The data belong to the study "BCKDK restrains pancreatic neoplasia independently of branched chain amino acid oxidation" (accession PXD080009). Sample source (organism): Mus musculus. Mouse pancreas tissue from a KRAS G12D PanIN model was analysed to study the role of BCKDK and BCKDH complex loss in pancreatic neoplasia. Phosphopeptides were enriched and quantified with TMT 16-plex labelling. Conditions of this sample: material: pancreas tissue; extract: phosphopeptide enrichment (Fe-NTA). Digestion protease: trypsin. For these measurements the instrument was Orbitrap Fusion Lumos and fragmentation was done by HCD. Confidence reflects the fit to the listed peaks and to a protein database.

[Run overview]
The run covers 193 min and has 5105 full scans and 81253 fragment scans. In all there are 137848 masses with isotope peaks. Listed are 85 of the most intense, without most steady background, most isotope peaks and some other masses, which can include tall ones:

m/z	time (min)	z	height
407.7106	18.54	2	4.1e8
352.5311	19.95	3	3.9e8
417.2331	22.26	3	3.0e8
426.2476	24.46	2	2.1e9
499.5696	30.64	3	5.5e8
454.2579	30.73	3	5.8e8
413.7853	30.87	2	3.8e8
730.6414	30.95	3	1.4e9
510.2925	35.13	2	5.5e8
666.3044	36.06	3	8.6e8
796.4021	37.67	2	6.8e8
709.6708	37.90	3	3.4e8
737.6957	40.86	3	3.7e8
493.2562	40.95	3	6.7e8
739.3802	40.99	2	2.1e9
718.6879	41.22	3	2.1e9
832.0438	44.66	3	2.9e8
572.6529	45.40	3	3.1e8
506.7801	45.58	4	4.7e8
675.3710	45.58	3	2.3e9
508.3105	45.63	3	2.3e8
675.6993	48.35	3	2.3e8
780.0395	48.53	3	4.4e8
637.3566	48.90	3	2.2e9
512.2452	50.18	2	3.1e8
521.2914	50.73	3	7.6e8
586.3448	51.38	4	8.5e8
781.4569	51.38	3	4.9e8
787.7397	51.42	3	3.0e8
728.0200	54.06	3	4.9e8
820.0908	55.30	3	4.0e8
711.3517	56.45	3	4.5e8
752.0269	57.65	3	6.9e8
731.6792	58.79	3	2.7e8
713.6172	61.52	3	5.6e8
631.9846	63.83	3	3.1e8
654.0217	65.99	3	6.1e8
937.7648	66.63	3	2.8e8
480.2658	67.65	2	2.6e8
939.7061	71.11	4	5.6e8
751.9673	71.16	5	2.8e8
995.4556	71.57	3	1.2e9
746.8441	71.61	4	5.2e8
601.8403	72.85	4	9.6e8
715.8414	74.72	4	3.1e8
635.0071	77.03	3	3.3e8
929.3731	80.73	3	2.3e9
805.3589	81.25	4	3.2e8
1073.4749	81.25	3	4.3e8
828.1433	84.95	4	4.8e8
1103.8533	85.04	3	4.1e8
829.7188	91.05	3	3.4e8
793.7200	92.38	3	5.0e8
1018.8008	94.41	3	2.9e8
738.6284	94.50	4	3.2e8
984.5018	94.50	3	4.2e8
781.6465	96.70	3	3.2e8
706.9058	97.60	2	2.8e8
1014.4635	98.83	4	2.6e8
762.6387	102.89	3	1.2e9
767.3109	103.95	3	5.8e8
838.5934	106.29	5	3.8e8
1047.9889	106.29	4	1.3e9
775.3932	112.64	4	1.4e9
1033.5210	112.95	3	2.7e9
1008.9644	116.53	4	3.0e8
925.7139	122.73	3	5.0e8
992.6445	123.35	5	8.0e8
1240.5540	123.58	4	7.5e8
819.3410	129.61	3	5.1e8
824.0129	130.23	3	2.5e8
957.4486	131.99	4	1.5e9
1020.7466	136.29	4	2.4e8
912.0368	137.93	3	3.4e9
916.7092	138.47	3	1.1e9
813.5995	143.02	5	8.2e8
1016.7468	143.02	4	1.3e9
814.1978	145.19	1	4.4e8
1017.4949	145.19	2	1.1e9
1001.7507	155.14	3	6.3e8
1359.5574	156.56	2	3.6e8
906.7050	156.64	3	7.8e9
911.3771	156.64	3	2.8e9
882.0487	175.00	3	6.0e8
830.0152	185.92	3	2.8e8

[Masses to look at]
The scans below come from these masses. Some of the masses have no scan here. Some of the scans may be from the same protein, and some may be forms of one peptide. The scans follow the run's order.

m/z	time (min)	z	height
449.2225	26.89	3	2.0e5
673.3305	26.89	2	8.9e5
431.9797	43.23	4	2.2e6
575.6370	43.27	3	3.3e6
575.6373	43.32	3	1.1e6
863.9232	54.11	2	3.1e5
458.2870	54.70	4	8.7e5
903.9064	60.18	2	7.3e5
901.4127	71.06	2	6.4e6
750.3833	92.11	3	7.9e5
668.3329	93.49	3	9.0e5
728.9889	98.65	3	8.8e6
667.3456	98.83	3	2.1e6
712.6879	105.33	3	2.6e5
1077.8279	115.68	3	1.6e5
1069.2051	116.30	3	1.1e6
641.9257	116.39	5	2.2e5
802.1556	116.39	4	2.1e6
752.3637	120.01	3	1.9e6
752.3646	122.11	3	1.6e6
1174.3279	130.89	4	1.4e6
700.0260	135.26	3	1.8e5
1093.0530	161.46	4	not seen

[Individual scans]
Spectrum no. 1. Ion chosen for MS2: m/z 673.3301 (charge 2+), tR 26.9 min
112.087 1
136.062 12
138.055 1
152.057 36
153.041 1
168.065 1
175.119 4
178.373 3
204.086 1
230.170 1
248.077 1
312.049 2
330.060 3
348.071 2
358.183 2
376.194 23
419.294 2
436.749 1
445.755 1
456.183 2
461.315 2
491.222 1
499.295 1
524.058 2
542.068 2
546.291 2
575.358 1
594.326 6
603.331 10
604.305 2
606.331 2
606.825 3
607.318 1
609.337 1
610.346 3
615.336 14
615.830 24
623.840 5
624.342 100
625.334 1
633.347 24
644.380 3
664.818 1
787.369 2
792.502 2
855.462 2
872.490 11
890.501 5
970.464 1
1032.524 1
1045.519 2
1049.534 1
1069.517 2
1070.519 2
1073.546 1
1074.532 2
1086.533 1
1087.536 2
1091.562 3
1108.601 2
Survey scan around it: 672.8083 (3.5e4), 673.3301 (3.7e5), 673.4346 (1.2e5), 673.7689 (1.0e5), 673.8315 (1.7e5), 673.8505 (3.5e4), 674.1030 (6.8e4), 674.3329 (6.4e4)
Marked peaks: 112.087 [imm. R-NH3] | 175.119 [y1] | 358.183 [y4-H2O] | 376.194 [y4] | 436.749 [b5-H3PO4²⁺] | 461.315 [b1] | 491.222 [y5] | 575.358 [b2] | 604.305 [y6] | 624.342 [parent-H3PO4²⁺] | 644.380 [b3-H3PO4] | 664.818 [parent-NH3²⁺] | 787.369 [y8-H3PO4] | 872.490 [b5-H3PO4] | 970.464 [b5]
Hits:
- (tmtpro)-RNS(ph)LDGGSR (confidence 99%)

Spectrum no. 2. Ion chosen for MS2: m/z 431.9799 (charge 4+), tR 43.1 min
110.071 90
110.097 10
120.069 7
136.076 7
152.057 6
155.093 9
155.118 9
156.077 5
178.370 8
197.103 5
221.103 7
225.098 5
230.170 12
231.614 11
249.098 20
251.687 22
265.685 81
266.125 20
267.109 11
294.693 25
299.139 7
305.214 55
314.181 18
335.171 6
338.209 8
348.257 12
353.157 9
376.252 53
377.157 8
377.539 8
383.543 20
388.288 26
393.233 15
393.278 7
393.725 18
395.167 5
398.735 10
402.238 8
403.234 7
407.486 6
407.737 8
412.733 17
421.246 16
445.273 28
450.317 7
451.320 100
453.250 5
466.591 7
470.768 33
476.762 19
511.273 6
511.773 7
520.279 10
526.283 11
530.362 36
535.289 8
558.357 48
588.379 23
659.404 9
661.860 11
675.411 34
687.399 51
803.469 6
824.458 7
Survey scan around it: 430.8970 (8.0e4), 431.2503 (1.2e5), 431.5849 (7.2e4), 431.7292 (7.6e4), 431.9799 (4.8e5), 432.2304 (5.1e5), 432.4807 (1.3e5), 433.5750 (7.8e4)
Marked peaks: 110.071 [imm. H] | 197.103 [int(SH-CO)] | 225.098 [int(SH)] | 249.098 [int(EH-H2O)] | 266.125 [int(HQ)] | 267.109 [int(EH)] | 294.693 [y2²⁺] | 305.214 [intact tag] | 314.181 [y5³⁺] | 338.209 [y3²⁺] | 348.257 [a1] | 353.157 [int(HQS)] | 376.252 [b1] | 377.157 [int(EHQ-H2O)] | 393.233 [y4-H2O²⁺] | 393.725 [y4-NH3²⁺] | 395.167 [int(EHQ)] | 402.238 [y4²⁺] | 407.486 [parent-H3PO4⁴⁺] | 407.737 [parent-H3PO4⁴⁺ iso1] | 412.733 [b5-H3PO4²⁺] | 445.273 [b2-H3PO4] | 451.320 [y1] | 470.768 [y5²⁺] | 476.762 [b6-H3PO4²⁺] | 520.279 [b7-H3PO4²⁺] | 526.283 [y6-H2O²⁺] | 535.289 [y6²⁺] | 558.357 [b3-H3PO4] | 588.379 [y2] | 675.411 [y3] | 687.399 [b4-H3PO4] | 803.469 [y4] | 824.458 [b5-H3PO4]
Hits:
- (tmtpro)-AS(ph)LEHQSHK(tmtpro) (confidence 99%)

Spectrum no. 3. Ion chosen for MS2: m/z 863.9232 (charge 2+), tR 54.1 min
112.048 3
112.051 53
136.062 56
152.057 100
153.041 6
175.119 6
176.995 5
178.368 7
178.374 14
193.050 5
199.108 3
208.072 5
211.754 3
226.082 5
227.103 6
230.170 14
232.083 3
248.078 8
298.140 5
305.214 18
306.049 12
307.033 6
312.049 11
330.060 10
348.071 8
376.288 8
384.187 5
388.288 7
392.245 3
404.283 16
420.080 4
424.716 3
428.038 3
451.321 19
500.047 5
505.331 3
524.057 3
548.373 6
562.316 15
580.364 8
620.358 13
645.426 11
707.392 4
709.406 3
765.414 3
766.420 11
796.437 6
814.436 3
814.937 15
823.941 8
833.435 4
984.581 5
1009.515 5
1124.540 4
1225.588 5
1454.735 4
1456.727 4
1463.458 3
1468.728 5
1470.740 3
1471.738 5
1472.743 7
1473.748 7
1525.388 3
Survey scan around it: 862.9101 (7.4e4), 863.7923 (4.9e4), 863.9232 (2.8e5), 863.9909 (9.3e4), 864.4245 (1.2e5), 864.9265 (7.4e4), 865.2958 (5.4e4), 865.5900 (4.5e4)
Marked peaks: 305.214 [intact tag] | 376.288 [a1] | 404.283 [b1] | 451.321 [y1] | 505.331 [b2] | 580.364 [y2] | 620.358 [b3] | 707.392 [b4] | 709.406 [y3] | 796.437 [y4] | 814.937 [parent-H3PO4²⁺] | 833.435 [b6-H3PO4] | 1009.515 [y7-H3PO4] | 1124.540 [y8-H3PO4] | 1225.588 [y9-H3PO4]
Hits:
- (tmtpro)-VTDSGS(ph)SEEK(tmtpro) (confidence 95%)

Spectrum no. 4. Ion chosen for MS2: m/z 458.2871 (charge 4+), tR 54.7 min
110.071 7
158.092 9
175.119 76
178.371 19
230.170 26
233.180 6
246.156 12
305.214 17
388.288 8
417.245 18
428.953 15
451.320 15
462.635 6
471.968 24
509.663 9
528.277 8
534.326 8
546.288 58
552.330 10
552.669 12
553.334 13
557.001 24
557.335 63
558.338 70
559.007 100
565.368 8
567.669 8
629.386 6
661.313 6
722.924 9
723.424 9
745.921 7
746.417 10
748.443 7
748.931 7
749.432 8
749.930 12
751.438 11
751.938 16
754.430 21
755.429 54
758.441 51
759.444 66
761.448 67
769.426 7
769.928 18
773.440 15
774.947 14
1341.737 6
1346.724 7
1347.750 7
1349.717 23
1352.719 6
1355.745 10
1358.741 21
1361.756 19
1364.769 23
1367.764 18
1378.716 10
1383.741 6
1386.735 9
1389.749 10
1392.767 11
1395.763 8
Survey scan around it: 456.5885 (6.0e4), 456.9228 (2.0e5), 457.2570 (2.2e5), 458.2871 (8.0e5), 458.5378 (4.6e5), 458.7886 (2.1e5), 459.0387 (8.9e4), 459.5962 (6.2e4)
Marked peaks: 158.092 [y1-NH3] | 175.119 [y1] | 305.214 [intact tag] | 417.245 [y3] | 428.953 [b3³⁺] | 471.968 [b4³⁺] | 509.663 [b5³⁺] | 528.277 [y4-H2O] | 546.288 [y4] | 661.313 [y5]
Hits:
- (tmtpro)-K(tmtpro)K(tmtpro)DELER (confidence 99%)

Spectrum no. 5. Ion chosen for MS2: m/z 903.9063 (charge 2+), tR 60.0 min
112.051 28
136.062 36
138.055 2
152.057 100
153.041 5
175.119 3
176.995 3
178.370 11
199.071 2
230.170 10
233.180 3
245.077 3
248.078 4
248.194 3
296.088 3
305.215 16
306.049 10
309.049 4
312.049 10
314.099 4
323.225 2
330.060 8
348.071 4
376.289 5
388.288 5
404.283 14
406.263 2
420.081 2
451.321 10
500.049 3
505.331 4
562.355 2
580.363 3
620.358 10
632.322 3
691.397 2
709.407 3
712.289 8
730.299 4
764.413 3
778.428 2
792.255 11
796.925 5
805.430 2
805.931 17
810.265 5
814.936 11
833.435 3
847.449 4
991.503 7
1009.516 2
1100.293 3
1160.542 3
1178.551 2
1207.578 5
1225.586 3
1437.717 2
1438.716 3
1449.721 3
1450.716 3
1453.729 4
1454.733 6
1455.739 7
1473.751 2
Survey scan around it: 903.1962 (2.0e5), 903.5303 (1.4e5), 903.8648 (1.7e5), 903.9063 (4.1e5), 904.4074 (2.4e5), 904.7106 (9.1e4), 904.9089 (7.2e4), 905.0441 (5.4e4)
Compared with scan 3, this peptide measures about 79.97 Da heavier. Shared peaks include that scan's b1, b2, b3, y1, y2 and y3.
Marked peaks: 305.215 [intact tag] | 376.289 [a1] | 404.283 [b1] | 451.321 [y1] | 505.331 [b2] | 562.355 [y2-H2O] | 580.363 [y2] | 620.358 [b3] | 691.397 [y3-H2O] | 709.407 [y3] | 764.413 [b5] | 778.428 [y4-H3PO4] | 833.435 [b6-H3PO4]
Hits:
- (tmtpro)-VTDSGS(ph)S(ph)EEK(tmtpro) (confidence 75%)
- (tmtpro)-VTDS(ph)GSS(ph)EEK(tmtpro) (confidence 10%)
These differ only in where the modification sits.

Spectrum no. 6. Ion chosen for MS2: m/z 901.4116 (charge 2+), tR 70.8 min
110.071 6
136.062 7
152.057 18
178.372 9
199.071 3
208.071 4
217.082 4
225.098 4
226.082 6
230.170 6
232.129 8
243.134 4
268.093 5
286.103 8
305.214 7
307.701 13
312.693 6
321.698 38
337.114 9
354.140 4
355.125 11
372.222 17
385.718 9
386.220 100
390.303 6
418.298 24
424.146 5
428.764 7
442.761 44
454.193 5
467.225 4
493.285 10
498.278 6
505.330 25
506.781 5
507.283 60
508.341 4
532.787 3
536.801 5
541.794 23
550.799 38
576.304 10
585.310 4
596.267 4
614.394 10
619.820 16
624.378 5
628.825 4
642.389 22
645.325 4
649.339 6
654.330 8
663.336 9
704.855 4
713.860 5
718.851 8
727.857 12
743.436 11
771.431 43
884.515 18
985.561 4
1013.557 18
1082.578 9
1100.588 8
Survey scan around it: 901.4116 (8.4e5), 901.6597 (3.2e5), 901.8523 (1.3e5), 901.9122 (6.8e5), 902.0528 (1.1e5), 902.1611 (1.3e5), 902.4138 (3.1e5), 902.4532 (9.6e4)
Marked peaks: 110.071 [imm. H] | 199.071 [int(ES-H2O)] | 217.082 [int(ES)] | 225.098 [int(SH)] | 232.129 [y2] | 243.134 [int(EL)] | 305.214 [intact tag] | 354.140 [int(SHE)] | 390.303 [a1] | 418.298 [b1] | 467.225 [int(SHEL)] | 498.278 [b6-H2O²⁺] | 505.330 [b2] | 507.283 [b6²⁺] | 541.794 [b7-H2O²⁺] | 550.799 [b7²⁺] | 585.310 [b8-H3PO4²⁺] | 614.394 [a3] | 624.378 [b3-H2O] | 628.825 [b9-H3PO4²⁺] | 642.389 [b3] | 743.436 [a4] | 771.431 [b4] | 884.515 [b5] | 985.561 [a6] | 1013.557 [b6] | 1082.578 [b7-H2O] | 1100.588 [b7]
Hits:
- (tmtpro)-ISHELESS(ph)SSEVN (confidence 60%)
- (tmtpro)-ISHELESSS(ph)SEVN (confidence 25%)
- (tmtpro)-ISHELES(ph)SSSEVN (confidence 10%)
These differ only in where the modification sits.

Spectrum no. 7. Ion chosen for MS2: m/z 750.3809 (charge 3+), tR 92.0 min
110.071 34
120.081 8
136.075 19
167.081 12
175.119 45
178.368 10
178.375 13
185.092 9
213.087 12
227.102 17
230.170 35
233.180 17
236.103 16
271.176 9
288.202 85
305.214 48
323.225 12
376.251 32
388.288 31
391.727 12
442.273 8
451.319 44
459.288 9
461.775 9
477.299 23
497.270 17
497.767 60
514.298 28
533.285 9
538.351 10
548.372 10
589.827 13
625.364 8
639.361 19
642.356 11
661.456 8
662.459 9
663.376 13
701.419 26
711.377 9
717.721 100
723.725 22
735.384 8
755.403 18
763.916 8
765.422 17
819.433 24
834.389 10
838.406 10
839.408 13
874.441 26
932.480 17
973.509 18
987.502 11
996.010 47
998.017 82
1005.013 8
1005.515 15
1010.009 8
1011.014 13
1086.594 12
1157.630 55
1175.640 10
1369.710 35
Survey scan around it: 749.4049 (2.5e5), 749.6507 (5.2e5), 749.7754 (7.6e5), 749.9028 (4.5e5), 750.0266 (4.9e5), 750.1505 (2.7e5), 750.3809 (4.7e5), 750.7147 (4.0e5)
Marked peaks: 136.075 [imm. Y] | 175.119 [y1] | 185.092 [int(PD-CO)] | 213.087 [int(PD)] | 227.102 [int(PE)] | 271.176 [y2-NH3] | 288.202 [y2] | 305.214 [intact tag] | 376.251 [b1] | 391.727 [b4²⁺] | 497.270 [y4-NH3] | 497.767 [b6²⁺] | 514.298 [y4] | 533.285 [b7²⁺] | 589.827 [b8²⁺] | 639.361 [b9²⁺] | 642.356 [y5] | 711.377 [y6-H3PO4] | 717.721 [parent-H3PO4³⁺] | 755.403 [b11-H3PO4²⁺] | 765.422 [b4-NH3] | 819.433 [b12-H3PO4²⁺] | 874.441 [y7-H3PO4] | 932.480 [b14-H3PO4²⁺] | 973.509 [y8-H3PO4] | 1086.594 [y9-H3PO4] | 1157.630 [y10-H3PO4] | 1369.710 [y12-H3PO4]
Hits:
- (tmtpro)-AYSRPDALVYS(ph)QPEIR (confidence 99%)

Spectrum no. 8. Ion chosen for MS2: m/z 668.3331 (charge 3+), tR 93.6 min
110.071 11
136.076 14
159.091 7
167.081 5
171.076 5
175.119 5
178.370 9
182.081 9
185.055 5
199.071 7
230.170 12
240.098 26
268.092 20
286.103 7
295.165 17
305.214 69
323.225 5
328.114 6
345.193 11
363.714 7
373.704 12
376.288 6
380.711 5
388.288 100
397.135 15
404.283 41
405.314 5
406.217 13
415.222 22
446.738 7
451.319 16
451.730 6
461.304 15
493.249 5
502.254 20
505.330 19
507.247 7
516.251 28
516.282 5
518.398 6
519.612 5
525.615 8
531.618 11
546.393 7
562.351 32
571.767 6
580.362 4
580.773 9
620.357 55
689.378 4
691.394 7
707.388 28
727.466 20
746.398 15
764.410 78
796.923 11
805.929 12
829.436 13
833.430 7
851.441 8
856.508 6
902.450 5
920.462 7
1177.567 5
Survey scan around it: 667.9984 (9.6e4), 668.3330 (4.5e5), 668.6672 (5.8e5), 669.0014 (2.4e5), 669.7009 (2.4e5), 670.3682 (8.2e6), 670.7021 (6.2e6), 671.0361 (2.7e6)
Compared with scan 3, the neutral mass is about 276.15 Da heavier. Recurring here: that scan's b1, b2, b3 and b4. Shifted by that mass: that scan's y1 to 727.466 (y3 here), y2 to 856.508 (y4 here).
Marked peaks: 136.076 [imm. Y] | 182.081 [y1] | 295.165 [y2] | 305.214 [intact tag] | 376.288 [a1] | 404.283 [b1] | 505.330 [b2] | 620.357 [b3] | 689.378 [b4-H2O] | 691.394 [int(EEK(tmtpro))] | 707.388 [b4] | 727.466 [y3] | 746.398 [b5-H2O] | 764.410 [b5] | 805.929 [b10-H3PO4²⁺] | 833.430 [b6-H2O] | 851.441 [b6] | 856.508 [y4] | 902.450 [b11-H2O²⁺] | 920.462 [b7-H3PO4]
Hits:
- (tmtpro)-VTDSGSS(ph)EEK(tmtpro)LY (confidence 95%)

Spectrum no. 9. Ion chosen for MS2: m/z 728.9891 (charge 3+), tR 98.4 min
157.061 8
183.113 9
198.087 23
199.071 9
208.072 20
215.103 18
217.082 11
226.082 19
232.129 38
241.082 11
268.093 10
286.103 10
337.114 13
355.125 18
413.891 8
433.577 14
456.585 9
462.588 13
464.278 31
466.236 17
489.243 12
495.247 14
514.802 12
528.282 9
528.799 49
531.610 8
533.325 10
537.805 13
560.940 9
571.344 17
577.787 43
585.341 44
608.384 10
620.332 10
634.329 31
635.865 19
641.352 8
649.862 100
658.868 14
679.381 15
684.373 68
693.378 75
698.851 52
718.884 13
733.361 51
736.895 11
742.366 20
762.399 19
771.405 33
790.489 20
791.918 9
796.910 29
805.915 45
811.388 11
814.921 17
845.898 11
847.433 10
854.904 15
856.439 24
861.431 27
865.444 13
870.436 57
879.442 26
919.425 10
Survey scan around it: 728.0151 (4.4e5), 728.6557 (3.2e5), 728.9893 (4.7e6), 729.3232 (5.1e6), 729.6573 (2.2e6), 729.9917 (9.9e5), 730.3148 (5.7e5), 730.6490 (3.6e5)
Marked peaks: 199.071 [int(ES-H2O)] | 215.103 [y2-NH3] | 217.082 [int(ES)] | 232.129 [y2] | 464.278 [b5-H3PO4²⁺] | 528.799 [b6-H3PO4²⁺] | 577.787 [b6²⁺] | 585.341 [b7-H3PO4²⁺] | 608.384 [b2] | 634.329 [b7²⁺] | 649.862 [b8-H3PO4²⁺] | 693.378 [b9-H3PO4²⁺] | 698.851 [b8²⁺] | 733.361 [b9-H2O²⁺] | 736.895 [b10-H3PO4²⁺] | 742.366 [b9²⁺] | 790.489 [b4-H3PO4]
Hits:
- (tmtpro)-FRIS(ph)HELESSS(ph)SEVN (confidence 50%)
- (tmtpro)-FRIS(ph)HELESSSS(ph)EVN (confidence 40%)
These differ only in where the modification sits.

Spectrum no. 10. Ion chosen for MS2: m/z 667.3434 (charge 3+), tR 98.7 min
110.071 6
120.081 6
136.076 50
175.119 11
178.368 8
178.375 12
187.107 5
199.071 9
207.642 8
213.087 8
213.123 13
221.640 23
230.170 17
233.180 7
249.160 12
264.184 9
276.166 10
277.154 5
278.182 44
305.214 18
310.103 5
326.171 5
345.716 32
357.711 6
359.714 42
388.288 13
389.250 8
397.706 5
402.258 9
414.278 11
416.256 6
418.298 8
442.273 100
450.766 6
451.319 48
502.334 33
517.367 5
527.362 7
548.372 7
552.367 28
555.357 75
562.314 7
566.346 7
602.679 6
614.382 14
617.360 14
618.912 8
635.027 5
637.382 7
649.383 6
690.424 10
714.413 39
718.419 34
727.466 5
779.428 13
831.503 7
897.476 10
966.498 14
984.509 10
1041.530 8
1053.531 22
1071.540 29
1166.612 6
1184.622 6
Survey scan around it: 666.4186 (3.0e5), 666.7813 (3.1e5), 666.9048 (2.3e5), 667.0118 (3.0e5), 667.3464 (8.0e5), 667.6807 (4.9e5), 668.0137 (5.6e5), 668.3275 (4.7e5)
Marked peaks: 110.071 [imm. H] | 136.076 [imm. Y] | 175.119 [y1] | 213.087 [int(PD)] | 221.640 [b1²⁺] | 249.160 [int(LY-CO)] | 276.166 [y2] | 277.154 [int(LY)] | 278.182 [b2²⁺] | 305.214 [intact tag] | 326.171 [int(PDL)] | 357.711 [y6²⁺] | 359.714 [b3²⁺] | 389.250 [y3] | 414.278 [a1] | 416.256 [b4²⁺] | 442.273 [b1] | 450.766 [b5-H2O²⁺] | 502.334 [y4] | 527.362 [a2] | 555.357 [b2] | 617.360 [y5] | 690.424 [a3] | 714.413 [y6] | 718.419 [b3] | 831.503 [b4] | 897.476 [y8-H3PO4] | 984.509 [y9-H3PO4] | 1071.540 [y10-H3PO4] | 1184.622 [y11-H3PO4]
Hits:
- (tmtpro)-HLYISSS(ph)NPDLITR (confidence 55%)
- (tmtpro)-HLYIS(ph)SSNPDLITR (confidence 25%)
- (tmtpro)-HLYISS(ph)SNPDLITR (confidence 15%)
These differ only in where the modification sits.

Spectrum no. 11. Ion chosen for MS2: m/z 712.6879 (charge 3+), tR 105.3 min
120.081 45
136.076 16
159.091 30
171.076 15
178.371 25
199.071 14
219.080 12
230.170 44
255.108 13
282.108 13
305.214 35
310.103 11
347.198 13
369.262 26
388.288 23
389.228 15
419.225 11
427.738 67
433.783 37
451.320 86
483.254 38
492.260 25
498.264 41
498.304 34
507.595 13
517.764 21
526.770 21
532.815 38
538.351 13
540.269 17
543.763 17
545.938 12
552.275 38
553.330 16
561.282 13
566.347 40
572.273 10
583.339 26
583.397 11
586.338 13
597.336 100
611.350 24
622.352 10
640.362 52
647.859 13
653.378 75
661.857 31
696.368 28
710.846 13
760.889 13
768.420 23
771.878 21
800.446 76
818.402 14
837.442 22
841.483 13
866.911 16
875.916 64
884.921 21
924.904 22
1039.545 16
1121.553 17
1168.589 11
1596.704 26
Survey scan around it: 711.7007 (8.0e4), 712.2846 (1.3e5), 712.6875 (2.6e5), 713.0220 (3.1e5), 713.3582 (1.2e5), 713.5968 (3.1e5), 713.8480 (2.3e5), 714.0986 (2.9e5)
Marked peaks: 120.081 [imm. F] | 305.214 [intact tag] | 451.320 [y1] | 553.330 [b2] | 566.347 [y2] | 622.352 [b3-H2O] | 640.362 [b3] | 653.378 [y3] | 768.420 [b5] | 800.446 [y4] | 837.442 [b6-H3PO4]
Hits:
- (tmtpro)-TFSAGS(ph)QSSVFSDK(tmtpro) (confidence 95%)

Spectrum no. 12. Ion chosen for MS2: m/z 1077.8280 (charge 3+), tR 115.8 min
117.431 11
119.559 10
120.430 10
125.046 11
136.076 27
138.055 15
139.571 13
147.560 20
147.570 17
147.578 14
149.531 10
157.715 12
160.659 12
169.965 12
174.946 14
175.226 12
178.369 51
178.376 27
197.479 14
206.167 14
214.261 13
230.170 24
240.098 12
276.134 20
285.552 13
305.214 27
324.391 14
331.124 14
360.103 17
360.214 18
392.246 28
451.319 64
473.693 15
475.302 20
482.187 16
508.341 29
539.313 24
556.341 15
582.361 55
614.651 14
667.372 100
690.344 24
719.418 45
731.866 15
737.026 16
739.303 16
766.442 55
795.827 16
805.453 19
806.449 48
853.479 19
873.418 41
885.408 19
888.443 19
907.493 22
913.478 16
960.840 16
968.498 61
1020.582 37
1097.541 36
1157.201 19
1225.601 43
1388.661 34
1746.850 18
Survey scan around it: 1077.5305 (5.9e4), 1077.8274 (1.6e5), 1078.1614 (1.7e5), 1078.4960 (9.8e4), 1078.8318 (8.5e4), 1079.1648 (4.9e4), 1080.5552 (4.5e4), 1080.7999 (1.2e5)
Marked peaks: 136.076 [imm. Y] | 276.134 [int(FQ)] | 305.214 [intact tag] | 360.103 [int(DED)] | 360.214 [y3²⁺] | 392.246 [b1] | 451.319 [y1] | 539.313 [b2] | 582.361 [y2] | 667.372 [b3] | 690.344 [y9²⁺] | 719.418 [y3] | 731.866 [y10-H3PO4²⁺] | 766.442 [b4] | 806.449 [y4] | 853.479 [b5] | 873.418 [y13-H3PO4²⁺] | 907.493 [y5] | 968.498 [b6] | 1020.582 [y6] | 1097.541 [b7] | 1225.601 [b8] | 1388.661 [b9]
Hits:
- (tmtpro)-SFQVSDEQYPDAT(ph)DEDLTSHMK(tmtpro) (confidence 99%)

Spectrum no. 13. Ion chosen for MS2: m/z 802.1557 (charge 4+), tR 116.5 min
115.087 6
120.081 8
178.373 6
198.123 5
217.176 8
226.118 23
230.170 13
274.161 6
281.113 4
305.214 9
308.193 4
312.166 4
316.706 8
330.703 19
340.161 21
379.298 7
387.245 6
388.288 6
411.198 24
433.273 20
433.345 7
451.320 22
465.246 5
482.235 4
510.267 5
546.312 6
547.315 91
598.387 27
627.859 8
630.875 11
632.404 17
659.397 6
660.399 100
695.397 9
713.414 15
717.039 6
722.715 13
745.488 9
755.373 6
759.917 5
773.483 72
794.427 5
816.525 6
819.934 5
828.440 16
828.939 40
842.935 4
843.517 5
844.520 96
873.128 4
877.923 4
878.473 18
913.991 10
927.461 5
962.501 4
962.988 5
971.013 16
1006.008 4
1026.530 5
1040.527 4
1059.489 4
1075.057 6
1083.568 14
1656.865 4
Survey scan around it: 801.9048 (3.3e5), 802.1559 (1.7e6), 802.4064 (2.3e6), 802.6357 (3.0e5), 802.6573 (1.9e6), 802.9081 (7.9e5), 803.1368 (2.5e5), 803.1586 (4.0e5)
Marked peaks: 120.081 [imm. F] | 198.123 [int(PQ-CO)] | 226.118 [int(PQ)] | 305.214 [intact tag] | 340.161 [int(PQN)] | 411.198 [int(APQN)] | 433.273 [b1] | 451.320 [y1] | 510.267 [int(PQNAV)] | 547.315 [b2] | 598.387 [y2] | 630.875 [y5²⁺] | 632.404 [a3] | 660.399 [b3] | 695.397 [y6²⁺] | 713.414 [y3] | 745.488 [a4] | 759.917 [y7²⁺] | 773.483 [b4] | 794.427 [y8-H3PO4²⁺] | 816.525 [a5] | 828.440 [y4] | 844.520 [b5] | 877.923 [y9-H3PO4²⁺] | 927.461 [y10-H3PO4²⁺] | 962.988 [y11-H3PO4²⁺]
Hits:
- (tmtpro)-QNLLAPQNAVS(ph)S(ph)EEK(tmtpro)DDFK(tmtpro) (confidence 99%)

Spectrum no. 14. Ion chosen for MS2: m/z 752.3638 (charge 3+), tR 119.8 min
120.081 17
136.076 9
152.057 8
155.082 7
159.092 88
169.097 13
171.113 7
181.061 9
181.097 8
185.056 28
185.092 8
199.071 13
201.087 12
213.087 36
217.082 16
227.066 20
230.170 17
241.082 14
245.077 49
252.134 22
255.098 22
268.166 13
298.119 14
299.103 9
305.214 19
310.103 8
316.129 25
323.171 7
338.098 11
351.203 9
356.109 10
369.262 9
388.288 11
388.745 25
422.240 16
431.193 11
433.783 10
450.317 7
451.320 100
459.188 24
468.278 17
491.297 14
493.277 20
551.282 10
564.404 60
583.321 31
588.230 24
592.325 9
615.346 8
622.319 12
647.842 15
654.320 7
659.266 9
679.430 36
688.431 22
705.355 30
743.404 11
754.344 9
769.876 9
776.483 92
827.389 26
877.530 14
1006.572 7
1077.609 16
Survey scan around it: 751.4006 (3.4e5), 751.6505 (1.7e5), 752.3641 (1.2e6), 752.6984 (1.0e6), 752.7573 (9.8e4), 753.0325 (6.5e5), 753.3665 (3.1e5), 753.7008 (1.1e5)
Marked peaks: 159.092 [imm. W] | 169.097 [int(PA)] | 171.113 [int(AV)] | 185.092 [int(PD-CO)] | 201.087 [int(EA)] | 213.087 [int(PD)] | 255.098 [b2-H2O] | 268.166 [int(PAV)] | 298.119 [int(EW-H2O)] | 305.214 [intact tag] | 316.129 [int(EW)] | 388.745 [y4²⁺] | 431.193 [a3] | 451.320 [y1] | 459.188 [b3] | 564.404 [y2] | 588.230 [b4] | 659.266 [b5] | 679.430 [y3] | 776.483 [y4] | 877.530 [y5] | 1006.572 [y6] | 1077.609 [y7]
Hits:
- (ac)-TEWEAAT(ph)PAVAETPDIK(tmtpro) (confidence 99%)

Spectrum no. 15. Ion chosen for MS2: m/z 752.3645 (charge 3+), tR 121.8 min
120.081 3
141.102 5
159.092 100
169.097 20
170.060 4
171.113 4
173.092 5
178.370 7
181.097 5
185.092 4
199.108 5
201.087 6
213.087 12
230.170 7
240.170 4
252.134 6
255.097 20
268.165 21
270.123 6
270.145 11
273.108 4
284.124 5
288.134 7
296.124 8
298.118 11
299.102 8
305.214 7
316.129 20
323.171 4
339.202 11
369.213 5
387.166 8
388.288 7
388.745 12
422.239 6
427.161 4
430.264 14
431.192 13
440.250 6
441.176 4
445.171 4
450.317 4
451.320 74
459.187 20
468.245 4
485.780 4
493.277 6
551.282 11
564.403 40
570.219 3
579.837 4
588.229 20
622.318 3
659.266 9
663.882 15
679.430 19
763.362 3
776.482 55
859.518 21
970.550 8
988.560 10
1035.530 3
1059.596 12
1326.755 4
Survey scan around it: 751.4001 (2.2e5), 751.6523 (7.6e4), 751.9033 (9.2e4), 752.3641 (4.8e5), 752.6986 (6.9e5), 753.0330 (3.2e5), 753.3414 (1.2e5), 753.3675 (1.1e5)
The same precursor as scan 14, but 2 min later. A modification may sit on another residue here, which would move the fragments between the two sites. Recurring here: scan 14's b3, b4, b5, y1, y2, y3, y4 and y4²⁺.
Marked peaks: 141.102 [int(PA-CO)] | 159.092 [imm. W] | 169.097 [int(PA)] | 171.113 [int(AV)] | 173.092 [int(AT)] | 181.097 [int(TP-H2O)] | 185.092 [int(PD-CO)] | 199.108 [int(TP)] | 201.087 [int(EA)] | 213.087 [int(PD)] | 252.134 [int(ATP-H2O)] | 255.097 [b2-H2O] | 268.165 [int(PAV)] | 270.145 [int(ATP)] | 273.108 [b2] | 288.134 [int(EW-CO)] | 298.118 [int(EW-H2O)] | 305.214 [intact tag] | 316.129 [int(EW)] | 339.202 [int(PAVA)] | 369.213 [int(TPAV)] | 387.166 [int(WEA)] | 388.745 [y4²⁺] | 427.161 [int(EWE-H2O)] | 430.264 [y5-H3PO4²⁺] | 431.192 [a3] | 441.176 [b3-H2O] | 445.171 [int(EWE)] | 451.320 [y1] | 459.187 [b3] | 468.245 [int(PAVAE)] | 564.403 [y2] | 570.219 [b4-H2O] | 579.837 [y8-H3PO4²⁺] | 588.229 [b4] | 659.266 [b5] | 663.882 [y10-H3PO4²⁺] | 679.430 [y3] | 776.482 [y4] | 859.518 [y5-H3PO4] | 988.560 [y6-H3PO4] | 1059.596 [y7-H3PO4] | 1326.755 [y10-H3PO4]
Hits:
- (ac)-TEWEAATPAVAET(ph)PDIK(tmtpro) (confidence 99%)

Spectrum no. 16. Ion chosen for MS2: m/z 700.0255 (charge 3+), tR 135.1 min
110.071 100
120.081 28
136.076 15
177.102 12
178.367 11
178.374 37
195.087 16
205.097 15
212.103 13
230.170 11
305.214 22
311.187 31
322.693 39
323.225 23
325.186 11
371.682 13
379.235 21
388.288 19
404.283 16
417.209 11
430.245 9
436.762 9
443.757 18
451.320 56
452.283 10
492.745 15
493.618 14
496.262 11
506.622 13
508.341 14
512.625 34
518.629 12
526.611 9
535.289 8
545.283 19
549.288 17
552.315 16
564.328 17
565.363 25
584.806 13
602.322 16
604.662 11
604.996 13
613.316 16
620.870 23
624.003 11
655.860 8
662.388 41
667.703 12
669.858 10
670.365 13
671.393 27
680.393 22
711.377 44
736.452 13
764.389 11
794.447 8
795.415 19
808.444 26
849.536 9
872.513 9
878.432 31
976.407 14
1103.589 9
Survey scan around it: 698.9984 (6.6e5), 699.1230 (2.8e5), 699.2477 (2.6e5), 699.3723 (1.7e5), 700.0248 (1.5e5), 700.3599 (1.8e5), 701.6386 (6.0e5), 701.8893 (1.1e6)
Marked peaks: 110.071 [imm. H] | 120.081 [imm. F] | 305.214 [intact tag] | 322.693 [b3-H3PO4²⁺] | 371.682 [b3²⁺] | 379.235 [b4-H3PO4²⁺] | 443.757 [b5-H3PO4²⁺] | 492.745 [b5²⁺] | 549.288 [b6²⁺] | 564.328 [b8-H3PO4²⁺] | 584.806 [b7²⁺] | 613.316 [b8²⁺] | 620.870 [b9-H3PO4²⁺] | 669.858 [b9²⁺] | 670.365 [b9²⁺ iso1] | 671.393 [b10-H3PO4²⁺] | 711.377 [b10-H2O²⁺]
Hits:
- (tmtpro)-RNS(ph)IEIAGLTHGFEGL (confidence 99%)

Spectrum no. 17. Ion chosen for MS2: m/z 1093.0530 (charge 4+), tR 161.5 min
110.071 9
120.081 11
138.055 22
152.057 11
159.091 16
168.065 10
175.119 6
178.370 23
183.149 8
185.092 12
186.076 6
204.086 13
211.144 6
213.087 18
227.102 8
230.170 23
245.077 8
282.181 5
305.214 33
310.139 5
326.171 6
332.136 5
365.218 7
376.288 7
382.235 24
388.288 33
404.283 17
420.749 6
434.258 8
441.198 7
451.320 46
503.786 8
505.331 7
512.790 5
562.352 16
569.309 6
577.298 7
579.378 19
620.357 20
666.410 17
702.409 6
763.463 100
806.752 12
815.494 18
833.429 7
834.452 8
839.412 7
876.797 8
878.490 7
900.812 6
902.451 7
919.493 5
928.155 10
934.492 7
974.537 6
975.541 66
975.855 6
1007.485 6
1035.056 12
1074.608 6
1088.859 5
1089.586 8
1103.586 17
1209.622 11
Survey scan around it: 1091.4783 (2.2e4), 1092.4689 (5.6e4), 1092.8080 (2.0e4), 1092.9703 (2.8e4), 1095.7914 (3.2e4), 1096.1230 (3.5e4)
Marked peaks: 110.071 [imm. H] | 159.091 [imm. W] | 183.149 [int(PI-CO)] | 185.092 [int(PS)] | 211.144 [int(PI)] | 213.087 [int(PD)] | 282.181 [int(PIA)] | 305.214 [intact tag] | 310.139 [int(PDP)] | 326.171 [int(DPI)] | 376.288 [a1] | 382.235 [y4²⁺] | 404.283 [b1] | 451.320 [y1] | 505.331 [b2] | 562.352 [y2-NH3] | 569.309 [int(PIATW)] | 579.378 [y2] | 620.357 [b3] | 666.410 [y3] | 763.463 [y4] | 833.429 [b6-H3PO4] | 878.490 [y5] | 902.451 [b11-H3PO4²⁺] | 975.541 [y6] | 1074.608 [y7]
Hits:
- (tmtpro)-VTDS(ph)GSS(ph)EEK(tmtpro)LYSLHPDPIATWLVPDPSQK(tmtpro) (confidence 30%)
- (tmtpro)-VTDSGS(ph)S(ph)EEK(tmtpro)LYSLHPDPIATWLVPDPSQK(tmtpro) (confidence 25%)
- (tmtpro)-VTDS(ph)GSSEEK(tmtpro)LYS(ph)LHPDPIATWLVPDPSQK(tmtpro) (confidence 10%)
- (tmtpro)-VTDSGS(ph)SEEK(tmtpro)LYS(ph)LHPDPIATWLVPDPSQK(tmtpro) (confidence 5%)
These differ only in where the modification sits.

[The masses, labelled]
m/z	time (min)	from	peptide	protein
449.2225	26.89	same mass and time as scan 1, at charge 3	(tmtpro)-RNS(ph)LDGGSR	Kif1c
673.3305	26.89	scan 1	(tmtpro)-RNS(ph)LDGGSR	Kif1c
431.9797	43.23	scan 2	(tmtpro)-AS(ph)LEHQSHK(tmtpro)	Spp1
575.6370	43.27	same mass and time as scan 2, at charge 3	(tmtpro)-AS(ph)LEHQSHK(tmtpro)	Spp1
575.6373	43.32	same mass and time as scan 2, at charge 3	(tmtpro)-AS(ph)LEHQSHK(tmtpro)	Spp1
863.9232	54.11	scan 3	(tmtpro)-VTDSGS(ph)SEEK(tmtpro)	Spp1
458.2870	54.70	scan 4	(tmtpro)-K(tmtpro)K(tmtpro)DELER	Rps5
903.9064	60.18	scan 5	(tmtpro)-VTDSGS(ph)S(ph)EEK(tmtpro) (site uncertain)	Spp1
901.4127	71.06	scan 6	(tmtpro)-ISHELESS(ph)SSEVN (site uncertain)	Spp1
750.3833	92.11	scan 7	(tmtpro)-AYSRPDALVYS(ph)QPEIR	Ptpn21
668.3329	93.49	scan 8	(tmtpro)-VTDSGSS(ph)EEK(tmtpro)LY	Spp1
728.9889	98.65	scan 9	(tmtpro)-FRIS(ph)HELESSS(ph)SEVN (site uncertain)	Spp1
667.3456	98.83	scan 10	(tmtpro)-HLYISSS(ph)NPDLITR (site uncertain)	Ptpn21
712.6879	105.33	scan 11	(tmtpro)-TFSAGS(ph)QSSVFSDK(tmtpro)	Ptpn21
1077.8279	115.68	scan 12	(tmtpro)-SFQVSDEQYPDAT(ph)DEDLTSHMK(tmtpro)	Spp1
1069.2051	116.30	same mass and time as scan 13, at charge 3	(tmtpro)-QNLLAPQNAVS(ph)S(ph)EEK(tmtpro)DDFK(tmtpro)	Spp1
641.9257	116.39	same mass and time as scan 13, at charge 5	(tmtpro)-QNLLAPQNAVS(ph)S(ph)EEK(tmtpro)DDFK(tmtpro)	Spp1
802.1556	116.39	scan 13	(tmtpro)-QNLLAPQNAVS(ph)S(ph)EEK(tmtpro)DDFK(tmtpro)	Spp1
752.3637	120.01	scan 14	(ac)-TEWEAAT(ph)PAVAETPDIK(tmtpro)	Rps5
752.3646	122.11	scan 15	(ac)-TEWEAATPAVAET(ph)PDIK(tmtpro)	Rps5
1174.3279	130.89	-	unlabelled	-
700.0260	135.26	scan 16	(tmtpro)-RNS(ph)IEIAGLTHGFEGL	Ptpn21
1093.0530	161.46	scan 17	(tmtpro)-VTDS(ph)GSS(ph)EEK(tmtpro)LYSLHPDPIATWLVPDPSQK(tmtpro) (only a guess)	Spp1, if the peptide is right

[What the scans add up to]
- Scans 2, 3, 5, 6, 8, 9, 12 and 13: 7 peptides of Osteopontin (Spp1, P10923). These scans cover residues 21-32, 51-69, 158-179, 249-257 and 280-294 of its 294 residues. Scan 17 may belong here too.
- Scans 4, 14 and 15: 2 peptides of Small ribosomal subunit protein uS7 (Rps5, P97461). These scans cover residues 2-18 and 192-198 of its 204 residues.
- Scans 7, 10, 11 and 16: 4 peptides of Tyrosine-protein phosphatase non-receptor type 21 (Ptpn21, Q62136). These scans cover residues 482-497, 584-597, 635-650 and 668-681 of its 1176 residues.